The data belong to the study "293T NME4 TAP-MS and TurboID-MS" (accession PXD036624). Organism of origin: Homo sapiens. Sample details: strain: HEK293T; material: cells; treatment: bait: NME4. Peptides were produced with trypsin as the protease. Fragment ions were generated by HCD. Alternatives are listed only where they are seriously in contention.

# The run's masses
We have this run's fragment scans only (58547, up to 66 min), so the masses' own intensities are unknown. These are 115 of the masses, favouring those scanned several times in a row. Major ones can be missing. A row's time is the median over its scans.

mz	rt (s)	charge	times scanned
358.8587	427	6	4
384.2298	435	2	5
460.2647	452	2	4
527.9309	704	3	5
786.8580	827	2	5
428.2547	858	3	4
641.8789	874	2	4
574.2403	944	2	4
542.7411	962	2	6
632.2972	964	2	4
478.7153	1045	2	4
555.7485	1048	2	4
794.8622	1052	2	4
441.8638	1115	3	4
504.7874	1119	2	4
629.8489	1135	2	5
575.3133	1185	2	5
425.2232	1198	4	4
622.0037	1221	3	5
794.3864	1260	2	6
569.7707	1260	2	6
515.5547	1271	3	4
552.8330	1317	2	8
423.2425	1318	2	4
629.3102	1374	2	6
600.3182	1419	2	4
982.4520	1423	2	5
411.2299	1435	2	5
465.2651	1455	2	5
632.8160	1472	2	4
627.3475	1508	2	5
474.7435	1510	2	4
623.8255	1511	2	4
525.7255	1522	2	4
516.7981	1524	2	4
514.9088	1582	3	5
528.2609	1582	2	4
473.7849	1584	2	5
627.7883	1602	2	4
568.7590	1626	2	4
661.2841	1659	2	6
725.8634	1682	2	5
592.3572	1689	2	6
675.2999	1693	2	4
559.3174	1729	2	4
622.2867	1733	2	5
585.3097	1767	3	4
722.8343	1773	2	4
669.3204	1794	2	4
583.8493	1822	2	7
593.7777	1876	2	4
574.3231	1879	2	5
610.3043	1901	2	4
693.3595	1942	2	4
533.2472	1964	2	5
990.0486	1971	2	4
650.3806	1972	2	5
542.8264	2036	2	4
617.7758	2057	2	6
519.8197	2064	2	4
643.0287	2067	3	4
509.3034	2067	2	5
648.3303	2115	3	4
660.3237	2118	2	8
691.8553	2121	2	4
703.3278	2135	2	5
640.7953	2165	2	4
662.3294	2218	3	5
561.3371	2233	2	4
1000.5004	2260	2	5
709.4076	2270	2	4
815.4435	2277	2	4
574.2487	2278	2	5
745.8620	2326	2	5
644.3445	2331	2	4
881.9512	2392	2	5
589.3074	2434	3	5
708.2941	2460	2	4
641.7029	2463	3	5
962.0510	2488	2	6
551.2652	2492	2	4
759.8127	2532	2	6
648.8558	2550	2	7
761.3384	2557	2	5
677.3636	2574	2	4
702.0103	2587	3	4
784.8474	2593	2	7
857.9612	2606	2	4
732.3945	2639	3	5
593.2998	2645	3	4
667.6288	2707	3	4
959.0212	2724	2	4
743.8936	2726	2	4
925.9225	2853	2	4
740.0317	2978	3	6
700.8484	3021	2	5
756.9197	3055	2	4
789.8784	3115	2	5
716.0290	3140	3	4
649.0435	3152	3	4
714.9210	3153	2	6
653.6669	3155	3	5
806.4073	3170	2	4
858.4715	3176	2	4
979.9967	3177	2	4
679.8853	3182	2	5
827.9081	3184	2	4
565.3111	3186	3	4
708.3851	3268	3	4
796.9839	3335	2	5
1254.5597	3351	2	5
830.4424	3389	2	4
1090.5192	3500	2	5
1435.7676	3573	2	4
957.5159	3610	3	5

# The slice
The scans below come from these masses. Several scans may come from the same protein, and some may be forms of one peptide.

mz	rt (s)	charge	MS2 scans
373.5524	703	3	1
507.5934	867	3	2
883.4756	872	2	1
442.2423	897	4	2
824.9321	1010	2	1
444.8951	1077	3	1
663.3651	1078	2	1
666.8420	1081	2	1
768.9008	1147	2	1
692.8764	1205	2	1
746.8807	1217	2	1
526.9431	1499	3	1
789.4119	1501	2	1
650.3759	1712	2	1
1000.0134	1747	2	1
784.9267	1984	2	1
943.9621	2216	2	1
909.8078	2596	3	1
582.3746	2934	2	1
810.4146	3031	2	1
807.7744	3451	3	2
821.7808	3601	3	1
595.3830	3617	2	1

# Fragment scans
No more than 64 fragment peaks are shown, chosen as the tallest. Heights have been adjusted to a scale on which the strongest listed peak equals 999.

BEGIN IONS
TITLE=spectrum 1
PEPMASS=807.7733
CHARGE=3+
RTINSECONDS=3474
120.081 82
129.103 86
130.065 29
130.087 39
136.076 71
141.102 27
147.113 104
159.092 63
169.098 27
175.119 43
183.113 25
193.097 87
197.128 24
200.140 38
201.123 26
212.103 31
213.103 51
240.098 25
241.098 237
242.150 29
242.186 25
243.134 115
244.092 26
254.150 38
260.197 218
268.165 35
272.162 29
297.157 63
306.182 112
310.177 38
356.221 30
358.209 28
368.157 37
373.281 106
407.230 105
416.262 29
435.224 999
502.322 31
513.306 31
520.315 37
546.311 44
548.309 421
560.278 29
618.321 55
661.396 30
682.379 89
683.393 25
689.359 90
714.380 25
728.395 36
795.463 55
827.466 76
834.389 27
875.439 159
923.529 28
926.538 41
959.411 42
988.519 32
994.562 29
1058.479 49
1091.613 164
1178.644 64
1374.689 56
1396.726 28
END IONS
Peak labels:
- y1-H2O+, 129.10
- y1-NH3+, 130.09
- immonium Y, 136.08
- y1+, 147.11
- b2-H2O+, 183.11
- b2+, 201.12
- b3-H2O+, 254.15
- b3+, 272.16
- PAQ internal, 297.16
- y2+, 310.18
- b5+, 513.31
- y10++, 546.31
- y6+, 682.38
- b8+, 728.40
- y7+, 795.46
- b9+, 827.47
- y8+, 923.53
- b10+, 926.54
- y9+, 994.56
- y10+, 1091.61
- y11+, 1178.64
- y13+, 1396.73
Peptide call: ISALQSAGVVVSMSPAQLGTTIYK - 0.99
Source protein: Succinate--CoA ligase [ADP/GDP-forming] subunit alpha, mitochondrial (SUCLG1, P53597)
Probably mixed in: ELHSEFSEVMNEIWASDQIR/3 at m/z 807.38, with y1+ 175.12, b2+ 243.13, y3+ 416.26, y5+ 618.32, y6+ 689.36, y7+ 875.44, b8+ 959.41, y8+ 988.52, b9+ 1058.48

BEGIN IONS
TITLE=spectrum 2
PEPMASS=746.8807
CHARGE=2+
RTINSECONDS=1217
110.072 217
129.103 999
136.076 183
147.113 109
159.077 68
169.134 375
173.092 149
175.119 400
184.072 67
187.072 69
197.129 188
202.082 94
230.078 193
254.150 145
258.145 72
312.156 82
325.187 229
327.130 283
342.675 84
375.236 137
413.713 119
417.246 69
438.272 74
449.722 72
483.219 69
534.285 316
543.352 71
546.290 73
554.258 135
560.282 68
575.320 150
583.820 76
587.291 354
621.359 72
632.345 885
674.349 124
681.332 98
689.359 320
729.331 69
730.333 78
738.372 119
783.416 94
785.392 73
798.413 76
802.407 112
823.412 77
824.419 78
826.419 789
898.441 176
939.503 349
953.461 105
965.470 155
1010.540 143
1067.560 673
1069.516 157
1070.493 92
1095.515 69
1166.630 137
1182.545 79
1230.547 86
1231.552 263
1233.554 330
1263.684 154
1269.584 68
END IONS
Peak labels:
- immonium H, 110.07
- PV-CO internal, 169.13
- y1+, 175.12
- PV internal, 197.13
- a2+, 202.08
- b2+, 230.08
- PVG internal, 254.15
- DPV internal, 312.16
- PVGA internal, 325.19
- b3+, 327.13
- y3+, 375.24
- y7++, 413.71
- PVGAI internal, 438.27
- b5+, 483.22
- y10++, 534.29
- b6+, 554.26
- y5+, 575.32
- y11++, 583.82
- y12++, 632.35
- y6+, 689.36
- precursor-NH3++, 738.37
- y7+, 826.42
- y8+, 939.50
- y9+, 1010.54
- y10+, 1067.56
- y11+, 1166.63
- y12+, 1263.68
Peptide call: NDPVGAIHNAESLR - 0.99
Source protein: Mitochondrial chaperone BCS1 (BCS1L, Q9Y276)

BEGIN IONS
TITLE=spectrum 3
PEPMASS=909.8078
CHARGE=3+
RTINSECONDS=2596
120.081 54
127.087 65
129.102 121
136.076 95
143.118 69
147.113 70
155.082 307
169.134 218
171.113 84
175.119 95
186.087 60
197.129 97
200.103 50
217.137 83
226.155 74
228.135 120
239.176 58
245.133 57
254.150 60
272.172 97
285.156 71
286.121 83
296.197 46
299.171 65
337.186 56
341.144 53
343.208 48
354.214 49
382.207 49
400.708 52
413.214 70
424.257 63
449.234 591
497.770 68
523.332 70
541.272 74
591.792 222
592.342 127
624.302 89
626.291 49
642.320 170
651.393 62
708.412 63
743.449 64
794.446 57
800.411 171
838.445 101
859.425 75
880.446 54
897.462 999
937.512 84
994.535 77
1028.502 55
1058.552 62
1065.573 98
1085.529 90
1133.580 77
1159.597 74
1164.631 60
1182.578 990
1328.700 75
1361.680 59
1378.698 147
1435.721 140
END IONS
Peak labels:
- GP-CO internal, 127.09
- a2+, 143.12
- GP internal, 155.08
- PV-CO internal, 169.13
- b2+, 171.11
- y1+, 175.12
- QG internal, 186.09
- PV internal, 197.13
- QA internal, 200.10
- VQ internal, 228.14
- GPV internal, 254.15
- y2+, 272.17
- VQG internal, 285.16
- PGM internal, 286.12
- PVV internal, 296.20
- b3+, 299.17
- y3+, 343.21
- VQGP internal, 382.21
- y7++, 400.71
- b5+, 413.21
- PVVGA internal, 424.26
- y8++, 449.23
- b7+, 541.27
- y11++, 591.79
- b8+, 642.32
- y7+, 800.41
- b10+, 838.45
- y8+, 897.46
- b11+, 937.51
- b12+, 994.54
- y9+, 1028.50
- b13+, 1065.57
- y10+, 1085.53
- b14+, 1164.63
- y11+, 1182.58
- y28++, 1328.70
- y13-NH3+, 1361.68
- y13+, 1378.70
- y14+, 1435.72
Peptide call: AVQGGGATPVVGAVQGPVPGMPPMTQAPR - 0.99
Source protein: U1 small nuclear ribonucleoprotein A (SNRPA, P09012)

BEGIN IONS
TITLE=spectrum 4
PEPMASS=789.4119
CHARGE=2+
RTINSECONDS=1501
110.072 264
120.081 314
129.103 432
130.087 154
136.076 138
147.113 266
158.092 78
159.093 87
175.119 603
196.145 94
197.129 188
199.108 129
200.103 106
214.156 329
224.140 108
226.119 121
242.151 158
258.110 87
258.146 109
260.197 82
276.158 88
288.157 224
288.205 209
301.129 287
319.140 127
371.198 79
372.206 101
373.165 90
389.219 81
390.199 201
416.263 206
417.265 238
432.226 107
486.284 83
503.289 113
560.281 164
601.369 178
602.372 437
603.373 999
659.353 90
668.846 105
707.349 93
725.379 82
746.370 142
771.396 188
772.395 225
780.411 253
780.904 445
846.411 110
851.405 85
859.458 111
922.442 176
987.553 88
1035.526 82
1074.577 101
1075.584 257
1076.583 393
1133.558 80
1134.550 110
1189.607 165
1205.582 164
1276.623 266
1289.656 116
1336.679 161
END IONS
Peak labels:
- immonium F, 120.08
- y1-H2O+, 129.10
- y1-NH3+, 130.09
- y1+, 147.11
- a2+, 214.16
- b2-H2O+, 224.14
- b2+, 242.15
- y2-H2O+, 258.15
- y2+, 276.16
- b3+, 389.22
- y3+, 390.20
- y4+, 503.29
- y11++, 668.85
- b12-H2O++, 707.35
- y12++, 725.38
- y6+, 746.37
- precursor-H2O++, 780.41
- precursor-NH3++, 780.90
- y7+, 859.46
- y8+, 987.55
- y10+, 1189.61
- y11+, 1336.68
Peptide call: QLFSDKLNEINEK - 0.99
Source protein: Carbamoyl-phosphate synthase [ammonia], mitochondrial (CPS1, P31327)

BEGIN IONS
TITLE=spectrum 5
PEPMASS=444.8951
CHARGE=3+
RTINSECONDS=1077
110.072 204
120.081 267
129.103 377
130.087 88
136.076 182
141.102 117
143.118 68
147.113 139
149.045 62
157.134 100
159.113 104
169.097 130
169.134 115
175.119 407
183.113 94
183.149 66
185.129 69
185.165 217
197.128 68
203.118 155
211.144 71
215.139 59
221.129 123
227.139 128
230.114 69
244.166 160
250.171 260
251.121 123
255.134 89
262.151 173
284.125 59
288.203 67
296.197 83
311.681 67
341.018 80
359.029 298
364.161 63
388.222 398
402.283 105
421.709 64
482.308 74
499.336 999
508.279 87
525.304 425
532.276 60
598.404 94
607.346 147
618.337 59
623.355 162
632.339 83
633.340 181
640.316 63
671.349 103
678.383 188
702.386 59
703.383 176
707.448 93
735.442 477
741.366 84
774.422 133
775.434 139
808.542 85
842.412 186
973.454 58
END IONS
Peak labels:
- immonium H, 110.07
- immonium F, 120.08
- y1+, 175.12
- a2+, 185.17
- y7++, 421.71
- y5+, 640.32
- y6+, 741.37
- y7+, 842.41
- y8+, 973.45
Peptide call: IVFMTTNHVDR - 0.99
Source protein: Mitochondrial chaperone BCS1 (BCS1L, Q9Y276)

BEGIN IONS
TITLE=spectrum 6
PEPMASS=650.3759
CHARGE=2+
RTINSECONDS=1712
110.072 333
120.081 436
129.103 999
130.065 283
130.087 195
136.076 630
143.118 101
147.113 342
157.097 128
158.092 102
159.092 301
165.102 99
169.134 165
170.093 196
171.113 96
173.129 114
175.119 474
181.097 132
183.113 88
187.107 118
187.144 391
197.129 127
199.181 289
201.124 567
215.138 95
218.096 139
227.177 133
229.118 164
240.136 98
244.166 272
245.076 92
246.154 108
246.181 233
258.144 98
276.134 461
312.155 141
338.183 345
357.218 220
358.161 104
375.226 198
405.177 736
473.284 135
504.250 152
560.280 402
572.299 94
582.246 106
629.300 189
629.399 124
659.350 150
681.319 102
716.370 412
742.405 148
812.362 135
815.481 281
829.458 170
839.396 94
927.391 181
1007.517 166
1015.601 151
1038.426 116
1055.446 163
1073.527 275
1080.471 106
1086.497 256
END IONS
Peak labels:
- a2+, 129.10
- y1-NH3+, 130.09
- y1+, 147.11
- b2+, 157.10
- immonium W, 159.09
- y2+, 244.17
- y6+, 629.40
- y7+, 815.48
- y9+, 1015.60
Peptide call: GVQSLWGSLKPK - 0.99
Source protein: Amyloid beta precursor protein binding family B member 1 (APBB1, O00213)
Probably mixed in: NMQDMVEDYR/2 at m/z 650.77, with y1+ 175.12, y2+ 338.18, y5+ 681.32, y6+ 812.36, y7+ 927.39, y8+ 1055.45

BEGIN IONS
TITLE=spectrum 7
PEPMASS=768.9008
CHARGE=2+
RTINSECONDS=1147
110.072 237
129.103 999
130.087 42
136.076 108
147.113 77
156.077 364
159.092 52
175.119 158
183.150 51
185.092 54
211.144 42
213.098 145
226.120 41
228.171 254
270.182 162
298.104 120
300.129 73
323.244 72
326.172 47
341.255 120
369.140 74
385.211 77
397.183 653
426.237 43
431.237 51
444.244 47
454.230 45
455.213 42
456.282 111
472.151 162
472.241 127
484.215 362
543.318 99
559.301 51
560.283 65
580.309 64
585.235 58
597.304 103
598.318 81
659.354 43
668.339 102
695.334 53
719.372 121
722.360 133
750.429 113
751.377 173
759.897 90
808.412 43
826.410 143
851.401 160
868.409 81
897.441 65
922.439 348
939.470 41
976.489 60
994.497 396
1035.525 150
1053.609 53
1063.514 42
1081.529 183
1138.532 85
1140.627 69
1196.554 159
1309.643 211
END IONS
Peak labels:
- immonium H, 110.07
- y1+, 156.08
- SP internal, 185.09
- b2-NH3+, 211.14
- y2+, 213.10
- PAG internal, 226.12
- b2+, 228.17
- y3+, 300.13
- b3-H2O+, 323.24
- b3+, 341.26
- LSPS internal, 385.21
- y4+, 397.18
- b9-H2O++, 426.24
- KLDS internal, 444.24
- b4+, 456.28
- y5+, 484.22
- b5+, 543.32
- y6+, 597.30
- y7+, 668.34
- y15++, 719.37
- y8-H2O+, 751.38
- precursor-H2O++, 759.90
- y9+, 826.41
- y10+, 897.44
- y11-H2O+, 976.49
- y11+, 994.50
- y12-H2O+, 1063.51
- y12+, 1081.53
- b12+, 1140.63
- y13+, 1196.55
- y14+, 1309.64
Peptide call: VKLDSPAGTALSPSGH - 0.90
Source protein: Pyrroline-5-carboxylate reductase 1, mitochondrial (PYCR1, P32322)

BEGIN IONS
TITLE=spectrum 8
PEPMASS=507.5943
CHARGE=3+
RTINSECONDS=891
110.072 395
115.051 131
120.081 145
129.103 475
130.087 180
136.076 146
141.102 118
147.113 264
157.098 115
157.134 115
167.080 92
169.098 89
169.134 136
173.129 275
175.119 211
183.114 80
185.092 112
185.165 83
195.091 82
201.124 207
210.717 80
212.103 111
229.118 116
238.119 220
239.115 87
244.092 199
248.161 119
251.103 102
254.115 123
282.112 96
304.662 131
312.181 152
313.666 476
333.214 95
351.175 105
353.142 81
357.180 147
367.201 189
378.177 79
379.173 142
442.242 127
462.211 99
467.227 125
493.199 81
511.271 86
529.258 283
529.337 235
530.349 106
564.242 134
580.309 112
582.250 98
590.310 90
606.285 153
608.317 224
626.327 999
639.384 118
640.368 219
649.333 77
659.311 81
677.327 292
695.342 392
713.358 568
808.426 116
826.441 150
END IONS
Peak labels: no ion series assigned
Peptide call: unidentified

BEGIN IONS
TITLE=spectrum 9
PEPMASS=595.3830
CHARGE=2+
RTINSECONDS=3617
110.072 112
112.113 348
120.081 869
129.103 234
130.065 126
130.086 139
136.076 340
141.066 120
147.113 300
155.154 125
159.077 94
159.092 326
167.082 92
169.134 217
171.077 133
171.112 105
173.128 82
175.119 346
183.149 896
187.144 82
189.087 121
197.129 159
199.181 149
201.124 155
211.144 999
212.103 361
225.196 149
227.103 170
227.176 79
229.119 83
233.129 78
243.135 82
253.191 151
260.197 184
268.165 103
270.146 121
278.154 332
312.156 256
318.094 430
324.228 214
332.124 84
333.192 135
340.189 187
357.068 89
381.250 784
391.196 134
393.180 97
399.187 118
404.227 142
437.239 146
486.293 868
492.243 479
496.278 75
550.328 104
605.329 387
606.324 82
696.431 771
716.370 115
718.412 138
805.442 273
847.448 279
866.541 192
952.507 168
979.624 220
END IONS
Peak labels:
- a1+, 112.11
- y1-H2O+, 129.10
- y1-NH3+, 130.09
- y1+, 147.11
- a2+, 183.15
- b2+, 211.14
- y2+, 260.20
- GIP internal, 268.17
- b3+, 324.23
- LPE internal, 340.19
- b4+, 381.25
- PLPE internal, 437.24
- y4+, 486.29
- PLPEI internal, 550.33
- y6+, 696.43
- y8+, 866.54
- y9+, 979.62
Peptide call: (+26)-IALGIPLPEIK - 0.90
Source protein: Carbamoyl-phosphate synthase [ammonia], mitochondrial (CPS1, P31327)

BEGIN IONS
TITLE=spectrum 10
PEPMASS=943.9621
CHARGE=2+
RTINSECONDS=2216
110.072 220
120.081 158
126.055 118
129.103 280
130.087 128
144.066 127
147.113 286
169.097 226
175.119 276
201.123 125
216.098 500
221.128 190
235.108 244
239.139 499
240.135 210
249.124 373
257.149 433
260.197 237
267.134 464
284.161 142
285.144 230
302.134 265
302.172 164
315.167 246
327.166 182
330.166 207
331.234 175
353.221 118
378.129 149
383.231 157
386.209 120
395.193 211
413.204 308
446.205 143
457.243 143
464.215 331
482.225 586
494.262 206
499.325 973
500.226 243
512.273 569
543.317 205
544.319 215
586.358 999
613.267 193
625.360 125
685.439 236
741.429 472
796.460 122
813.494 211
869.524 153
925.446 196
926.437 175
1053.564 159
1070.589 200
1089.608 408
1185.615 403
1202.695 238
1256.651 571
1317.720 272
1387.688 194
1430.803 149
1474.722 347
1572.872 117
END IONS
Peak labels:
- y1-H2O+, 129.10
- y1-NH3+, 130.09
- a1+, 144.07
- y1+, 147.11
- PA internal, 169.10
- QS internal, 216.10
- PAA internal, 240.14
- a2+, 257.15
- y2+, 260.20
- b2-H2O+, 267.13
- VSP internal, 284.16
- b2+, 285.14
- QVS internal, 315.17
- SPAA internal, 327.17
- y3+, 331.23
- PAAI internal, 353.22
- b3-H2O+, 395.19
- b3+, 413.20
- b4-H2O+, 482.23
- y5+, 499.33
- y6+, 586.36
- b5-H2O+, 613.27
- y8-NH3+, 796.46
- y8+, 813.49
- y10-NH3+, 1053.56
- y10+, 1070.59
- y11+, 1185.62
- y12+, 1256.65
- y13+, 1387.69
- y14+, 1474.72
Peptide call: (ac)-ELQSMADQEQVSPAAIK - 0.45
Source protein: Pyrroline-5-carboxylate reductase 1, mitochondrial (PYCR1, P32322), if the peptide is right

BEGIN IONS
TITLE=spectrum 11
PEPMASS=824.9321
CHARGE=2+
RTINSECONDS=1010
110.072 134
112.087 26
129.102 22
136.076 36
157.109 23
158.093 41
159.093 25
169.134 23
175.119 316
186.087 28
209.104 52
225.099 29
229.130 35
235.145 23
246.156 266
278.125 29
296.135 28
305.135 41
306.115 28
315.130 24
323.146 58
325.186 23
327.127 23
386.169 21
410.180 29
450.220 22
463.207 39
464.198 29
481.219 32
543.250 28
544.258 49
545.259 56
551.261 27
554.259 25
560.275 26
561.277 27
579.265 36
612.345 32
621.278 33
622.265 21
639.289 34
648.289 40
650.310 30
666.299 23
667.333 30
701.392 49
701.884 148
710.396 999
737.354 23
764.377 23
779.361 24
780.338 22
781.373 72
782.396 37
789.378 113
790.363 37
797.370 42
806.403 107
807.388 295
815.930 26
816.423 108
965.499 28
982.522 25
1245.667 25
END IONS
Relative to scan 2, the neutral mass is about 156.10 Da heavier. Recurring here: that scan's b3+, b6+ and y1+. Shifted by that mass, divided by the ion's charge: scan 2's y7+ to 982.52 (y8+ here), y10++ to 612.35 (y11++ here), y12++ to 710.40 (y13++ here).
Peak labels:
- immonium H, 110.07
- immonium R-NH3, 112.09
- y1-H2O+, 157.11
- y1-NH3+, 158.09
- y1+, 175.12
- NA internal, 186.09
- NAE internal, 315.13
- HNA internal, 323.15
- PVGA internal, 325.19
- b3+, 327.13
- b11-NH3++, 551.26
- b6+, 554.26
- y11++, 612.35
- b7-NH3+, 650.31
- b7+, 667.33
- y13-H2O++, 701.39
- y13-NH3++, 701.88
- y13++, 710.40
- precursor-H2O++, 815.93
- precursor-NH3++, 816.42
- y8-NH3+, 965.50
- y8+, 982.52
Peptide call: NDPVGAIHNAESLRR - 0.90
Source protein: Mitochondrial chaperone BCS1 (BCS1L, Q9Y276)

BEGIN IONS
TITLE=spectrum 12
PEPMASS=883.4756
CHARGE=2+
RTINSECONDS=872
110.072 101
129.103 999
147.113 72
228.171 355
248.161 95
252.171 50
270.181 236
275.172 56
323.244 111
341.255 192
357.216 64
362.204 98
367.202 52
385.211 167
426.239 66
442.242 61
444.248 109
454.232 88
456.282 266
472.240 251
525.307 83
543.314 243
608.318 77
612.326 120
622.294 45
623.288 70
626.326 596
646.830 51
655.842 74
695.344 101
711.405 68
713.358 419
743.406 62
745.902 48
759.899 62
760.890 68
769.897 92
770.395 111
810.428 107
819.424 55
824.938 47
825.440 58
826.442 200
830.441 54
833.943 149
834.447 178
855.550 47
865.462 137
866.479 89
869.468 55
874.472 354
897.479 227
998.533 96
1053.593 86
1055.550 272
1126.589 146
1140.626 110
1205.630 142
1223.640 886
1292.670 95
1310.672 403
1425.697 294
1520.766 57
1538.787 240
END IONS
Against scan 7, the neutral mass is about 229.15 Da heavier. Recurring here: scan 7's b2+, b3+, b4+, b5+ and b12+. Shifted by that mass: that scan's y2+ to 442.24 (y4+ here), y4+ to 626.33 (y6+ here), y5+ to 713.36 (y7+ here), y6+ to 826.44 (y8+ here), y7+ to 897.48 (y9+ here).
Peak labels:
- immonium H, 110.07
- y1-H2O+, 129.10
- y1+, 147.11
- b2+, 228.17
- y2+, 248.16
- b3-H2O+, 323.24
- b3+, 341.26
- KLD internal, 357.22
- LSPS internal, 385.21
- b9-H2O++, 426.24
- y4+, 442.24
- KLDS internal, 444.25
- b4+, 456.28
- b5-H2O+, 525.31
- b5+, 543.31
- y6-H2O+, 608.32
- y13++, 612.33
- y6+, 626.33
- y14-H2O++, 646.83
- y14++, 655.84
- y7-H2O+, 695.34
- b7+, 711.41
- y7+, 713.36
- b16++, 759.90
- y16-H2O++, 760.89
- y16++, 769.90
- y16++ iso1, 770.40
- b17++, 810.43
- y17-H2O++, 824.94
- y17-H2O++ iso1, 825.44
- y8+, 826.44
- y17++, 833.94
- y17++ iso1, 834.45
- b9+, 869.47
- precursor-H2O++, 874.47
- y9+, 897.48
- y10+, 998.53
- b11+, 1053.59
- y11+, 1055.55
- y12+, 1126.59
- b12+, 1140.63
- y13-H2O+, 1205.63
- y13+, 1223.64
- y14-H2O+, 1292.67
- y14+, 1310.67
- y15+, 1425.70
- y16-H2O+, 1520.77
- y16+, 1538.79
Peptide call: VKLDSPAGTALSPSGHTK - 0.99
Source protein: Pyrroline-5-carboxylate reductase 1, mitochondrial (PYCR1, P32322)

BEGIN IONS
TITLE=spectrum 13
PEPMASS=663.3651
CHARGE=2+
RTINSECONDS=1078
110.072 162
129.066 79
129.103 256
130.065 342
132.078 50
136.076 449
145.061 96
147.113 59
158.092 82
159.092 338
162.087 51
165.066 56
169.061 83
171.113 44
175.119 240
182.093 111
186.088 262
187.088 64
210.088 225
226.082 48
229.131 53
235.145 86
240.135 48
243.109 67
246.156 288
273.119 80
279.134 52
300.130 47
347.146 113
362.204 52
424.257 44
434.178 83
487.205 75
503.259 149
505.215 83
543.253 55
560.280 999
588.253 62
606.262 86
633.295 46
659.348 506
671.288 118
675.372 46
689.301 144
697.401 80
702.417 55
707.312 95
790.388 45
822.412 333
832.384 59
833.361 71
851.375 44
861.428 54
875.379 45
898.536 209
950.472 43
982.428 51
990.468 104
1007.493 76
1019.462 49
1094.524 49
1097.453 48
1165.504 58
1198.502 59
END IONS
Peak labels:
- y1-H2O+, 129.10
- y1+, 147.11
- a2+, 158.09
- b2-NH3+, 169.06
- b2+, 186.09
- b3+, 300.13
- y3+, 362.20
- y6+, 702.42
- y8+, 898.54
Peptide call: GQNQPVLNITNK - 0.90
Source protein: Carbamoyl-phosphate synthase [ammonia], mitochondrial (CPS1, P31327)

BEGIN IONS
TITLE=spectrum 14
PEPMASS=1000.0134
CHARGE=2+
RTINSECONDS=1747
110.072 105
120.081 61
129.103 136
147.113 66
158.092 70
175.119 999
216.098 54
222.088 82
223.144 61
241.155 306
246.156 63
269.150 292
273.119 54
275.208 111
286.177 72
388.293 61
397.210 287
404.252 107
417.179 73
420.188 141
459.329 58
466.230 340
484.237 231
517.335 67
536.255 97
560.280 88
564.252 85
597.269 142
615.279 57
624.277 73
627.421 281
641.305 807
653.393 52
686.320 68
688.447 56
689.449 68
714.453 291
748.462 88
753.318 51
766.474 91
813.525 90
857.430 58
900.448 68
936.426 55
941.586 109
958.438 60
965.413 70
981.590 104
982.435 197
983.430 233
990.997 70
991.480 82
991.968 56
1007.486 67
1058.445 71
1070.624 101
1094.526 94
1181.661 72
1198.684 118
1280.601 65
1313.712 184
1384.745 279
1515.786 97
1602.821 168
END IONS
Peak labels:
- y1-H2O+, 129.10
- y1+, 147.11
- QS internal, 216.10
- a2+, 241.16
- b2+, 269.15
- y2+, 275.21
- y3+, 388.29
- b3+, 397.21
- y4+, 459.33
- b4-H2O+, 466.23
- b4+, 484.24
- b5-H2O+, 597.27
- b5+, 615.28
- y6+, 627.42
- b6+, 686.32
- y7+, 714.45
- y8+, 813.53
- y16-NH3++, 857.43
- y9+, 941.59
- b9+, 1058.45
- y10+, 1070.62
- y11-NH3+, 1181.66
- y11+, 1198.68
- y12+, 1313.71
- y13+, 1384.75
- y14+, 1515.79
- y15+, 1602.82
Peptide call: (+26)-ELQSMADQEQVSPAAIKK - 0.90
Source protein: Pyrroline-5-carboxylate reductase 1, mitochondrial (PYCR1, P32322)

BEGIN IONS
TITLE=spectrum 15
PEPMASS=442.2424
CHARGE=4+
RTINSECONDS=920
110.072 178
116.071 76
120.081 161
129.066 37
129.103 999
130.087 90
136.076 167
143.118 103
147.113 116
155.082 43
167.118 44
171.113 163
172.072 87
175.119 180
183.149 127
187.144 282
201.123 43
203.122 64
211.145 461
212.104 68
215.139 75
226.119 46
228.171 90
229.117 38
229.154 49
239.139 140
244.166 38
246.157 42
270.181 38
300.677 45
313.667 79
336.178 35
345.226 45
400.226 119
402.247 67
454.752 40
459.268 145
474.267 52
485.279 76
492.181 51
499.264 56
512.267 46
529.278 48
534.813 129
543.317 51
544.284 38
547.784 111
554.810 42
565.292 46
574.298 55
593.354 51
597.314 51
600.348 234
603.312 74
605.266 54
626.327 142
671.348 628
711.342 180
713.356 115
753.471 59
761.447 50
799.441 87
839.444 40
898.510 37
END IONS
The same neutral mass as scan 12, in a different charge state. The peaks in common include scan 12's b2+, b5+, y1+, y6+ and y7+.
Peak labels:
- immonium H, 110.07
- y2-NH3++, 116.07
- y1-H2O+, 129.10
- y1-NH3+, 130.09
- y1+, 147.11
- b2-NH3+, 211.15
- PAG internal, 226.12
- b2+, 228.17
- y6++, 313.67
- y5+, 529.28
- b5+, 543.32
- y6+, 626.33
- y7+, 713.36
Peptide call: VKLDSPAGTALSPSGHTK - 0.90
Source protein: Pyrroline-5-carboxylate reductase 1, mitochondrial (PYCR1, P32322)

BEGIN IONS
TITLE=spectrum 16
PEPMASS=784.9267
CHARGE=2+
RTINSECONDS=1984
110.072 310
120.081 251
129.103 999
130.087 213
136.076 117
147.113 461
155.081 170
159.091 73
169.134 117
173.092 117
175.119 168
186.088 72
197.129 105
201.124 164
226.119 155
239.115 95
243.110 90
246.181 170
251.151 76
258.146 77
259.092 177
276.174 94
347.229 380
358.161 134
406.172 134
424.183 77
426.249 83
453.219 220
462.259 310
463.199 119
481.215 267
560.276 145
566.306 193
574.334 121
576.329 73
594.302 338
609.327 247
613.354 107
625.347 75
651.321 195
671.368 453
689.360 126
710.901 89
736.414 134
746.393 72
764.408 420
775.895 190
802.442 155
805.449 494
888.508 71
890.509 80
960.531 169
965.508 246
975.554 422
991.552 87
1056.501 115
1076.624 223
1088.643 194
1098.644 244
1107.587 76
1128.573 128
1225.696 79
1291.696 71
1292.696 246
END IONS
Peak labels:
- immonium H, 110.07
- immonium F, 120.08
- y1-H2O+, 129.10
- y1-NH3+, 130.09
- y1+, 147.11
- PV-CO internal, 169.13
- GQ internal, 186.09
- PV internal, 197.13
- TV internal, 201.12
- TH internal, 239.12
- b3+, 243.11
- y2+, 246.18
- HL internal, 251.15
- y3+, 347.23
- a5+, 453.22
- y4+, 462.26
- b5+, 481.22
- PVFN(deam)T internal, 560.28
- a6+, 566.31
- b6+, 594.30
- y5+, 609.33
- y11++, 613.35
- b7+, 651.32
- a8+, 736.41
- b8-H2O+, 746.39
- b8+, 764.41
- y7+, 805.45
- b10+, 960.53
- y9+, 975.55
- y10+, 1088.64
- b11+, 1107.59
- y11+, 1225.70
Peptide call: GGQTHLGLPVFN(deam)TVK - 0.99
Source protein: Succinate--CoA ligase [ADP/GDP-forming] subunit alpha, mitochondrial (SUCLG1, P53597)

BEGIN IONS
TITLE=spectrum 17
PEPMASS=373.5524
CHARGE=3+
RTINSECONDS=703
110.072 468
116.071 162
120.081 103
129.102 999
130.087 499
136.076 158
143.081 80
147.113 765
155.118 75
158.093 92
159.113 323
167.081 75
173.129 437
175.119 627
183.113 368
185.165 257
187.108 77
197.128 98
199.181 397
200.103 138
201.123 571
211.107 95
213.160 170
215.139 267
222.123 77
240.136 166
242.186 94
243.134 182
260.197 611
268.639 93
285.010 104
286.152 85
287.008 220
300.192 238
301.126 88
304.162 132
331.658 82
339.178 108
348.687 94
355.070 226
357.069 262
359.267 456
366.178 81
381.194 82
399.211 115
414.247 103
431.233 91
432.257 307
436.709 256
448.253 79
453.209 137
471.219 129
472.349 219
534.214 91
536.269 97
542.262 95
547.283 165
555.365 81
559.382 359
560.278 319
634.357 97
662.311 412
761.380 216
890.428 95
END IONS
Peak labels:
- y1-H2O+, 129.10
- y1-NH3+, 130.09
- y1+, 147.11
- b2-H2O+, 240.14
- y2-H2O+, 242.19
- y2+, 260.20
- SLV internal, 300.19
- y3+, 359.27
- b5-H2O+, 471.22
- y4+, 472.35
- b6-H2O+, 542.26
- y5+, 559.38
Peptide call: EKGSSASLVLK - 0.99
Source protein: Solute carrier family 25 member 3 (SLC25A3, Q00325)

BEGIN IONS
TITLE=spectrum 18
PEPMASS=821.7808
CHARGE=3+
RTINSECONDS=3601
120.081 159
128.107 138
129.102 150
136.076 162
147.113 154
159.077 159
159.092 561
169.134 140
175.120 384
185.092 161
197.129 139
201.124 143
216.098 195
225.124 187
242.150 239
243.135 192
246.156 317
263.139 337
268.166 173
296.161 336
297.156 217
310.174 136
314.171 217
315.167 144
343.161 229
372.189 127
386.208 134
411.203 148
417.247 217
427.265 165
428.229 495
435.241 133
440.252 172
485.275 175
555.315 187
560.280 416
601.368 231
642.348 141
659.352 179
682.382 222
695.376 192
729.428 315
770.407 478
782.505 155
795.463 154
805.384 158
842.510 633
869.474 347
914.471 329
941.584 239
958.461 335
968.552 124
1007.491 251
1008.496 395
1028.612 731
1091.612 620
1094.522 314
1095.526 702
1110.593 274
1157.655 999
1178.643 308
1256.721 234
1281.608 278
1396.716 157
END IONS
Against scan 1, the neutral mass is about 42.02 Da heavier. The peaks in common include scan 1's y1+, y2+, y6+, y7+, y10+, y11+ and y13+. Shifted by that mass: that scan's b5+ to 555.32, b8+ to 770.41, b9+ to 869.47, b10+ to 968.55.
Peak labels:
- a1+, 128.11
- y1-H2O+, 129.10
- immonium Y, 136.08
- y1+, 147.11
- SAG internal, 216.10
- b2-H2O+, 225.12
- b2+, 243.14
- b3-H2O+, 296.16
- PAQ internal, 297.16
- y2+, 310.17
- b3+, 314.17
- SAGV internal, 315.17
- b5+, 555.32
- b6+, 642.35
- y6+, 682.38
- b7-H2O+, 695.38
- b8+, 770.41
- y7+, 795.46
- b9+, 869.47
- b10+, 968.55
- y10+, 1091.61
- y11+, 1178.64
- y13+, 1396.72
Peptide call: (ac)-ISALQSAGVVVSMSPAQLGTTIYK - 0.85
Source protein: Succinate--CoA ligase [ADP/GDP-forming] subunit alpha, mitochondrial (SUCLG1, P53597)

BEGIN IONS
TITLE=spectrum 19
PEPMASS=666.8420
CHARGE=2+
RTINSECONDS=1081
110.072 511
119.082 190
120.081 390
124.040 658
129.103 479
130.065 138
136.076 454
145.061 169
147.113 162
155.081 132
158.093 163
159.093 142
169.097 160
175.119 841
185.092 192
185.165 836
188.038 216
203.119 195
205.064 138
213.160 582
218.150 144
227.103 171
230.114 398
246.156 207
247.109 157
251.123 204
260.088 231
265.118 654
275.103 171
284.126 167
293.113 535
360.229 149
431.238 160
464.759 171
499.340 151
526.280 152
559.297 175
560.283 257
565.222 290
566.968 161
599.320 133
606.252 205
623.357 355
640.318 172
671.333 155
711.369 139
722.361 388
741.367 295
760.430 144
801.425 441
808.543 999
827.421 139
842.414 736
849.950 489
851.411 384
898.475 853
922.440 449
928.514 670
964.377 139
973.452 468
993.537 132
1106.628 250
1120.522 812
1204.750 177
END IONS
Same neutral mass as scan 5, in a different charge state and at about the same time. Shared peaks include that scan's y1+, y5+, y6+, y7+ and y8+.
Peak labels:
- immonium H, 110.07
- immonium F, 120.08
- y1-NH3+, 158.09
- y1+, 175.12
- a2+, 185.17
- b2+, 213.16
- b3+, 360.23
- y4+, 526.28
- y5+, 640.32
- y6+, 741.37
- y7+, 842.41
- y8+, 973.45
- y9+, 1120.52
Peptide call: IVFMTTNHVDR - 0.99
Source protein: Mitochondrial chaperone BCS1 (BCS1L, Q9Y276)

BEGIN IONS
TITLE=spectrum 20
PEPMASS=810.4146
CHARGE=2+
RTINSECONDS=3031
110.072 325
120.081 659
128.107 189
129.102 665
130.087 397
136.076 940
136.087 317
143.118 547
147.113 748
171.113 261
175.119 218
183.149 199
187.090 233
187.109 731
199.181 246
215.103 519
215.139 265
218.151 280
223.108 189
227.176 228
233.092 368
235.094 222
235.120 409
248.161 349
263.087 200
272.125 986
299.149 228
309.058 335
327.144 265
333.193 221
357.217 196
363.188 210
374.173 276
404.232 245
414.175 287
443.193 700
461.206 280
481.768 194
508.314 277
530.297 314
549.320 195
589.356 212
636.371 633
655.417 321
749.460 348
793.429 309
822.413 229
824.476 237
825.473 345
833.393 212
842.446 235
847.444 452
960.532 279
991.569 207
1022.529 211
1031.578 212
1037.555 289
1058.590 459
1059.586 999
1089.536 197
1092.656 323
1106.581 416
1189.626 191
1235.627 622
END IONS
Peak labels:
- immonium F, 120.08
- y1-H2O+, 129.10
- y1-NH3+, 130.09
- y1+, 147.11
- a2+, 187.11
- b2+, 215.10
- y2+, 248.16
- b3+, 272.13
- y4+, 508.31
- y6+, 636.37
- y7+, 749.46
- y10+, 1106.58
- y11+, 1235.63
Peptide call: DVGIEDNQLGAFLTK - 0.99
Source protein: Transcription termination factor 3, mitochondrial (MTERF3, Q96E29)

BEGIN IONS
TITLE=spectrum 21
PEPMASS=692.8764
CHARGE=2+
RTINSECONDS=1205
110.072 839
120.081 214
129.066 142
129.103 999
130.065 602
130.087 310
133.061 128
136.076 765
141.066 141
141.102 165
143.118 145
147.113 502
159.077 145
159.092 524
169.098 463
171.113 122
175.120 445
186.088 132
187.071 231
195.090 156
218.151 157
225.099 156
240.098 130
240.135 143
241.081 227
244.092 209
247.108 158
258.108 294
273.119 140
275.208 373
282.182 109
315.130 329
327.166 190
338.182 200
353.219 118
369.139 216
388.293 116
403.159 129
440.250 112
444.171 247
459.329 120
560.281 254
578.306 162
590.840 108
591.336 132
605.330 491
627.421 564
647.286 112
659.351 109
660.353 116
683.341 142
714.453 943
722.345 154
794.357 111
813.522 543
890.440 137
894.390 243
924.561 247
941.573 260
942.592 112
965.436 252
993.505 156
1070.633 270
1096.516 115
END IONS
Against scan 14, this peptide measures about 614.27 Da lighter. Shared peaks include that scan's y2+, y3+, y4+, y6+, y7+, y8+, y9+ and y10+. Shifted by that mass: scan 14's b9+ to 444.17 (b4+ here).
Peak labels:
- y1-H2O+, 129.10
- y1-NH3+, 130.09
- y1+, 147.11
- a2+, 159.08
- b2+, 187.07
- PAA internal, 240.14
- y2+, 275.21
- b3+, 315.13
- SPAA internal, 327.17
- PAAI internal, 353.22
- y3+, 388.29
- b4+, 444.17
- y4+, 459.33
- y11-H2O++, 590.84
- y11-NH3++, 591.34
- y6+, 627.42
- y7+, 714.45
- y8+, 813.52
- y9-NH3+, 924.56
- y9+, 941.57
- y10+, 1070.63
Peptide call: ADQEQVSPAAIKK - 0.99
Source protein: Pyrroline-5-carboxylate reductase 1, mitochondrial (PYCR1, P32322)

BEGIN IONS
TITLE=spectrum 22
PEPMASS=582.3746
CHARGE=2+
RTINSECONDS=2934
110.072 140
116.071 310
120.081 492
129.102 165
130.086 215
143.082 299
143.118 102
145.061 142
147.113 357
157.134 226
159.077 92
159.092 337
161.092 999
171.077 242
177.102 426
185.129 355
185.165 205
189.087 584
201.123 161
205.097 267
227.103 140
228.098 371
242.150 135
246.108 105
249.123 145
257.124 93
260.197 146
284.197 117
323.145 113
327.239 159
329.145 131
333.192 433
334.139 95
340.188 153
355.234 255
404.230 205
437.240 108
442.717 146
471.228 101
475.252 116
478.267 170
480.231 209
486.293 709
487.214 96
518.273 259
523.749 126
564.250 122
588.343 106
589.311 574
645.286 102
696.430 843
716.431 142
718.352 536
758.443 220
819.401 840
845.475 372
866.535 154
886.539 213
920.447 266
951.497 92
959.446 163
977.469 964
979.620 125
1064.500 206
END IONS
Relative to scan 9, this peptide measures about 26.02 Da lighter. Recurring here: that scan's y1+, y2+, y4+, y6+, y8+ and y9+. Shifted by that mass: that scan's b2+ to 185.13, b4+ to 355.23.
Peak labels:
- y1-H2O+, 129.10
- y1-NH3+, 130.09
- y1+, 147.11
- a2+, 157.13
- b2+, 185.13
- ALG internal, 242.15
- y2+, 260.20
- LGI internal, 284.20
- a4+, 327.24
- LPE internal, 340.19
- b4+, 355.23
- PLPE internal, 437.24
- y4+, 486.29
- y6+, 696.43
- y8+, 866.54
- b9-H2O+, 886.54
- y9+, 979.62
Peptide call: IALGIPLPEIK - 0.99
Source protein: Carbamoyl-phosphate synthase [ammonia], mitochondrial (CPS1, P31327)

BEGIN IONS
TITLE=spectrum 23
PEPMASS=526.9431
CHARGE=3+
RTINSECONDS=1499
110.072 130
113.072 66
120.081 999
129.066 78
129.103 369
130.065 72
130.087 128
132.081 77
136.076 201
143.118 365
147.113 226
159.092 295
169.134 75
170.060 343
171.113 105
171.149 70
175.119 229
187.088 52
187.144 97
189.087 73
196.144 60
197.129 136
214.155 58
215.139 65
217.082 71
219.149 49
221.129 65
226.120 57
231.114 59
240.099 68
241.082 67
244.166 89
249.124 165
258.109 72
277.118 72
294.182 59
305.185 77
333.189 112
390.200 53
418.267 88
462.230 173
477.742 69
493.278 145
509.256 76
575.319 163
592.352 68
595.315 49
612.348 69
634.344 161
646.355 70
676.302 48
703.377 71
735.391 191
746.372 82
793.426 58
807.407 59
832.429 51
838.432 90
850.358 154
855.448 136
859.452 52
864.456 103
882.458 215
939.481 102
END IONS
Peak labels:
- immonium F, 120.08
- y1-H2O+, 129.10
- y1-NH3+, 130.09
- y1+, 147.11
- y3-NH3++, 187.09
- a2+, 214.16
- y3+, 390.20
- y10++, 595.32
- y6+, 746.37
- y7+, 859.45
Peptide call: QLFSDKLNEINEK isolated at M+1 - 0.60
Source protein: Carbamoyl-phosphate synthase [ammonia], mitochondrial (CPS1, P31327), if the peptide is right

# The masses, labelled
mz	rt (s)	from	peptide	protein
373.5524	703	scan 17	EKGSSASLVLK	SLC25A3
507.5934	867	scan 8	unassigned	-
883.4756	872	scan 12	VKLDSPAGTALSPSGHTK	PYCR1
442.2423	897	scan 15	VKLDSPAGTALSPSGHTK	PYCR1
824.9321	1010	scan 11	NDPVGAIHNAESLRR	BCS1L
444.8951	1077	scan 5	IVFMTTNHVDR	BCS1L
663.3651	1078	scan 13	GQNQPVLNITNK	CPS1
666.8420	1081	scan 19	IVFMTTNHVDR	BCS1L
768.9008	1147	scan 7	VKLDSPAGTALSPSGH	PYCR1
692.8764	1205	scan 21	ADQEQVSPAAIKK	PYCR1
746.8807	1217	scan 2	NDPVGAIHNAESLR	BCS1L
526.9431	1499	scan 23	QLFSDKLNEINEK isolated at M+1 (uncertain)	CPS1, if the peptide is right
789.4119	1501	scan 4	QLFSDKLNEINEK	CPS1
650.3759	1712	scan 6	GVQSLWGSLKPK	APBB1
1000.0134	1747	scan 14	(+26)-ELQSMADQEQVSPAAIKK	PYCR1
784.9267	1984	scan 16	GGQTHLGLPVFN(deam)TVK	SUCLG1
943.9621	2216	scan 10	(ac)-ELQSMADQEQVSPAAIK (only a guess)	PYCR1, if the peptide is right
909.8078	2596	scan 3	AVQGGGATPVVGAVQGPVPGMPPMTQAPR	SNRPA
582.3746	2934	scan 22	IALGIPLPEIK	CPS1
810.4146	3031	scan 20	DVGIEDNQLGAFLTK	MTERF3
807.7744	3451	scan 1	ISALQSAGVVVSMSPAQLGTTIYK	SUCLG1
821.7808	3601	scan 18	(ac)-ISALQSAGVVVSMSPAQLGTTIYK	SUCLG1
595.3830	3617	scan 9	(+26)-IALGIPLPEIK	CPS1

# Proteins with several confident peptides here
- Scans 1, 16 and 18: 2 peptides of Succinate--CoA ligase [ADP/GDP-forming] subunit alpha, mitochondrial (SUCLG1, P53597). These scans cover residues 91-105 and 315-338 of its 346 residues.
- Scans 2, 5, 11 and 19: 3 peptides of Mitochondrial chaperone BCS1 (BCS1L, Q9Y276). These scans cover residues 326-336 and 405-419 of its 419 residues.
- Scans 4, 9, 13 and 22: 3 peptides of Carbamoyl-phosphate synthase [ammonia], mitochondrial (CPS1, P31327). These scans cover residues 317-328, 548-560 and 741-751 of its 1500 residues. Scan 23 may belong here too.
- Scans 7, 12, 14, 15 and 21: 4 peptides of Pyrroline-5-carboxylate reductase 1, mitochondrial (PYCR1, P32322). These scans cover residues 267-284 and 290-307 of its 319 residues. Scan 10 may belong here too.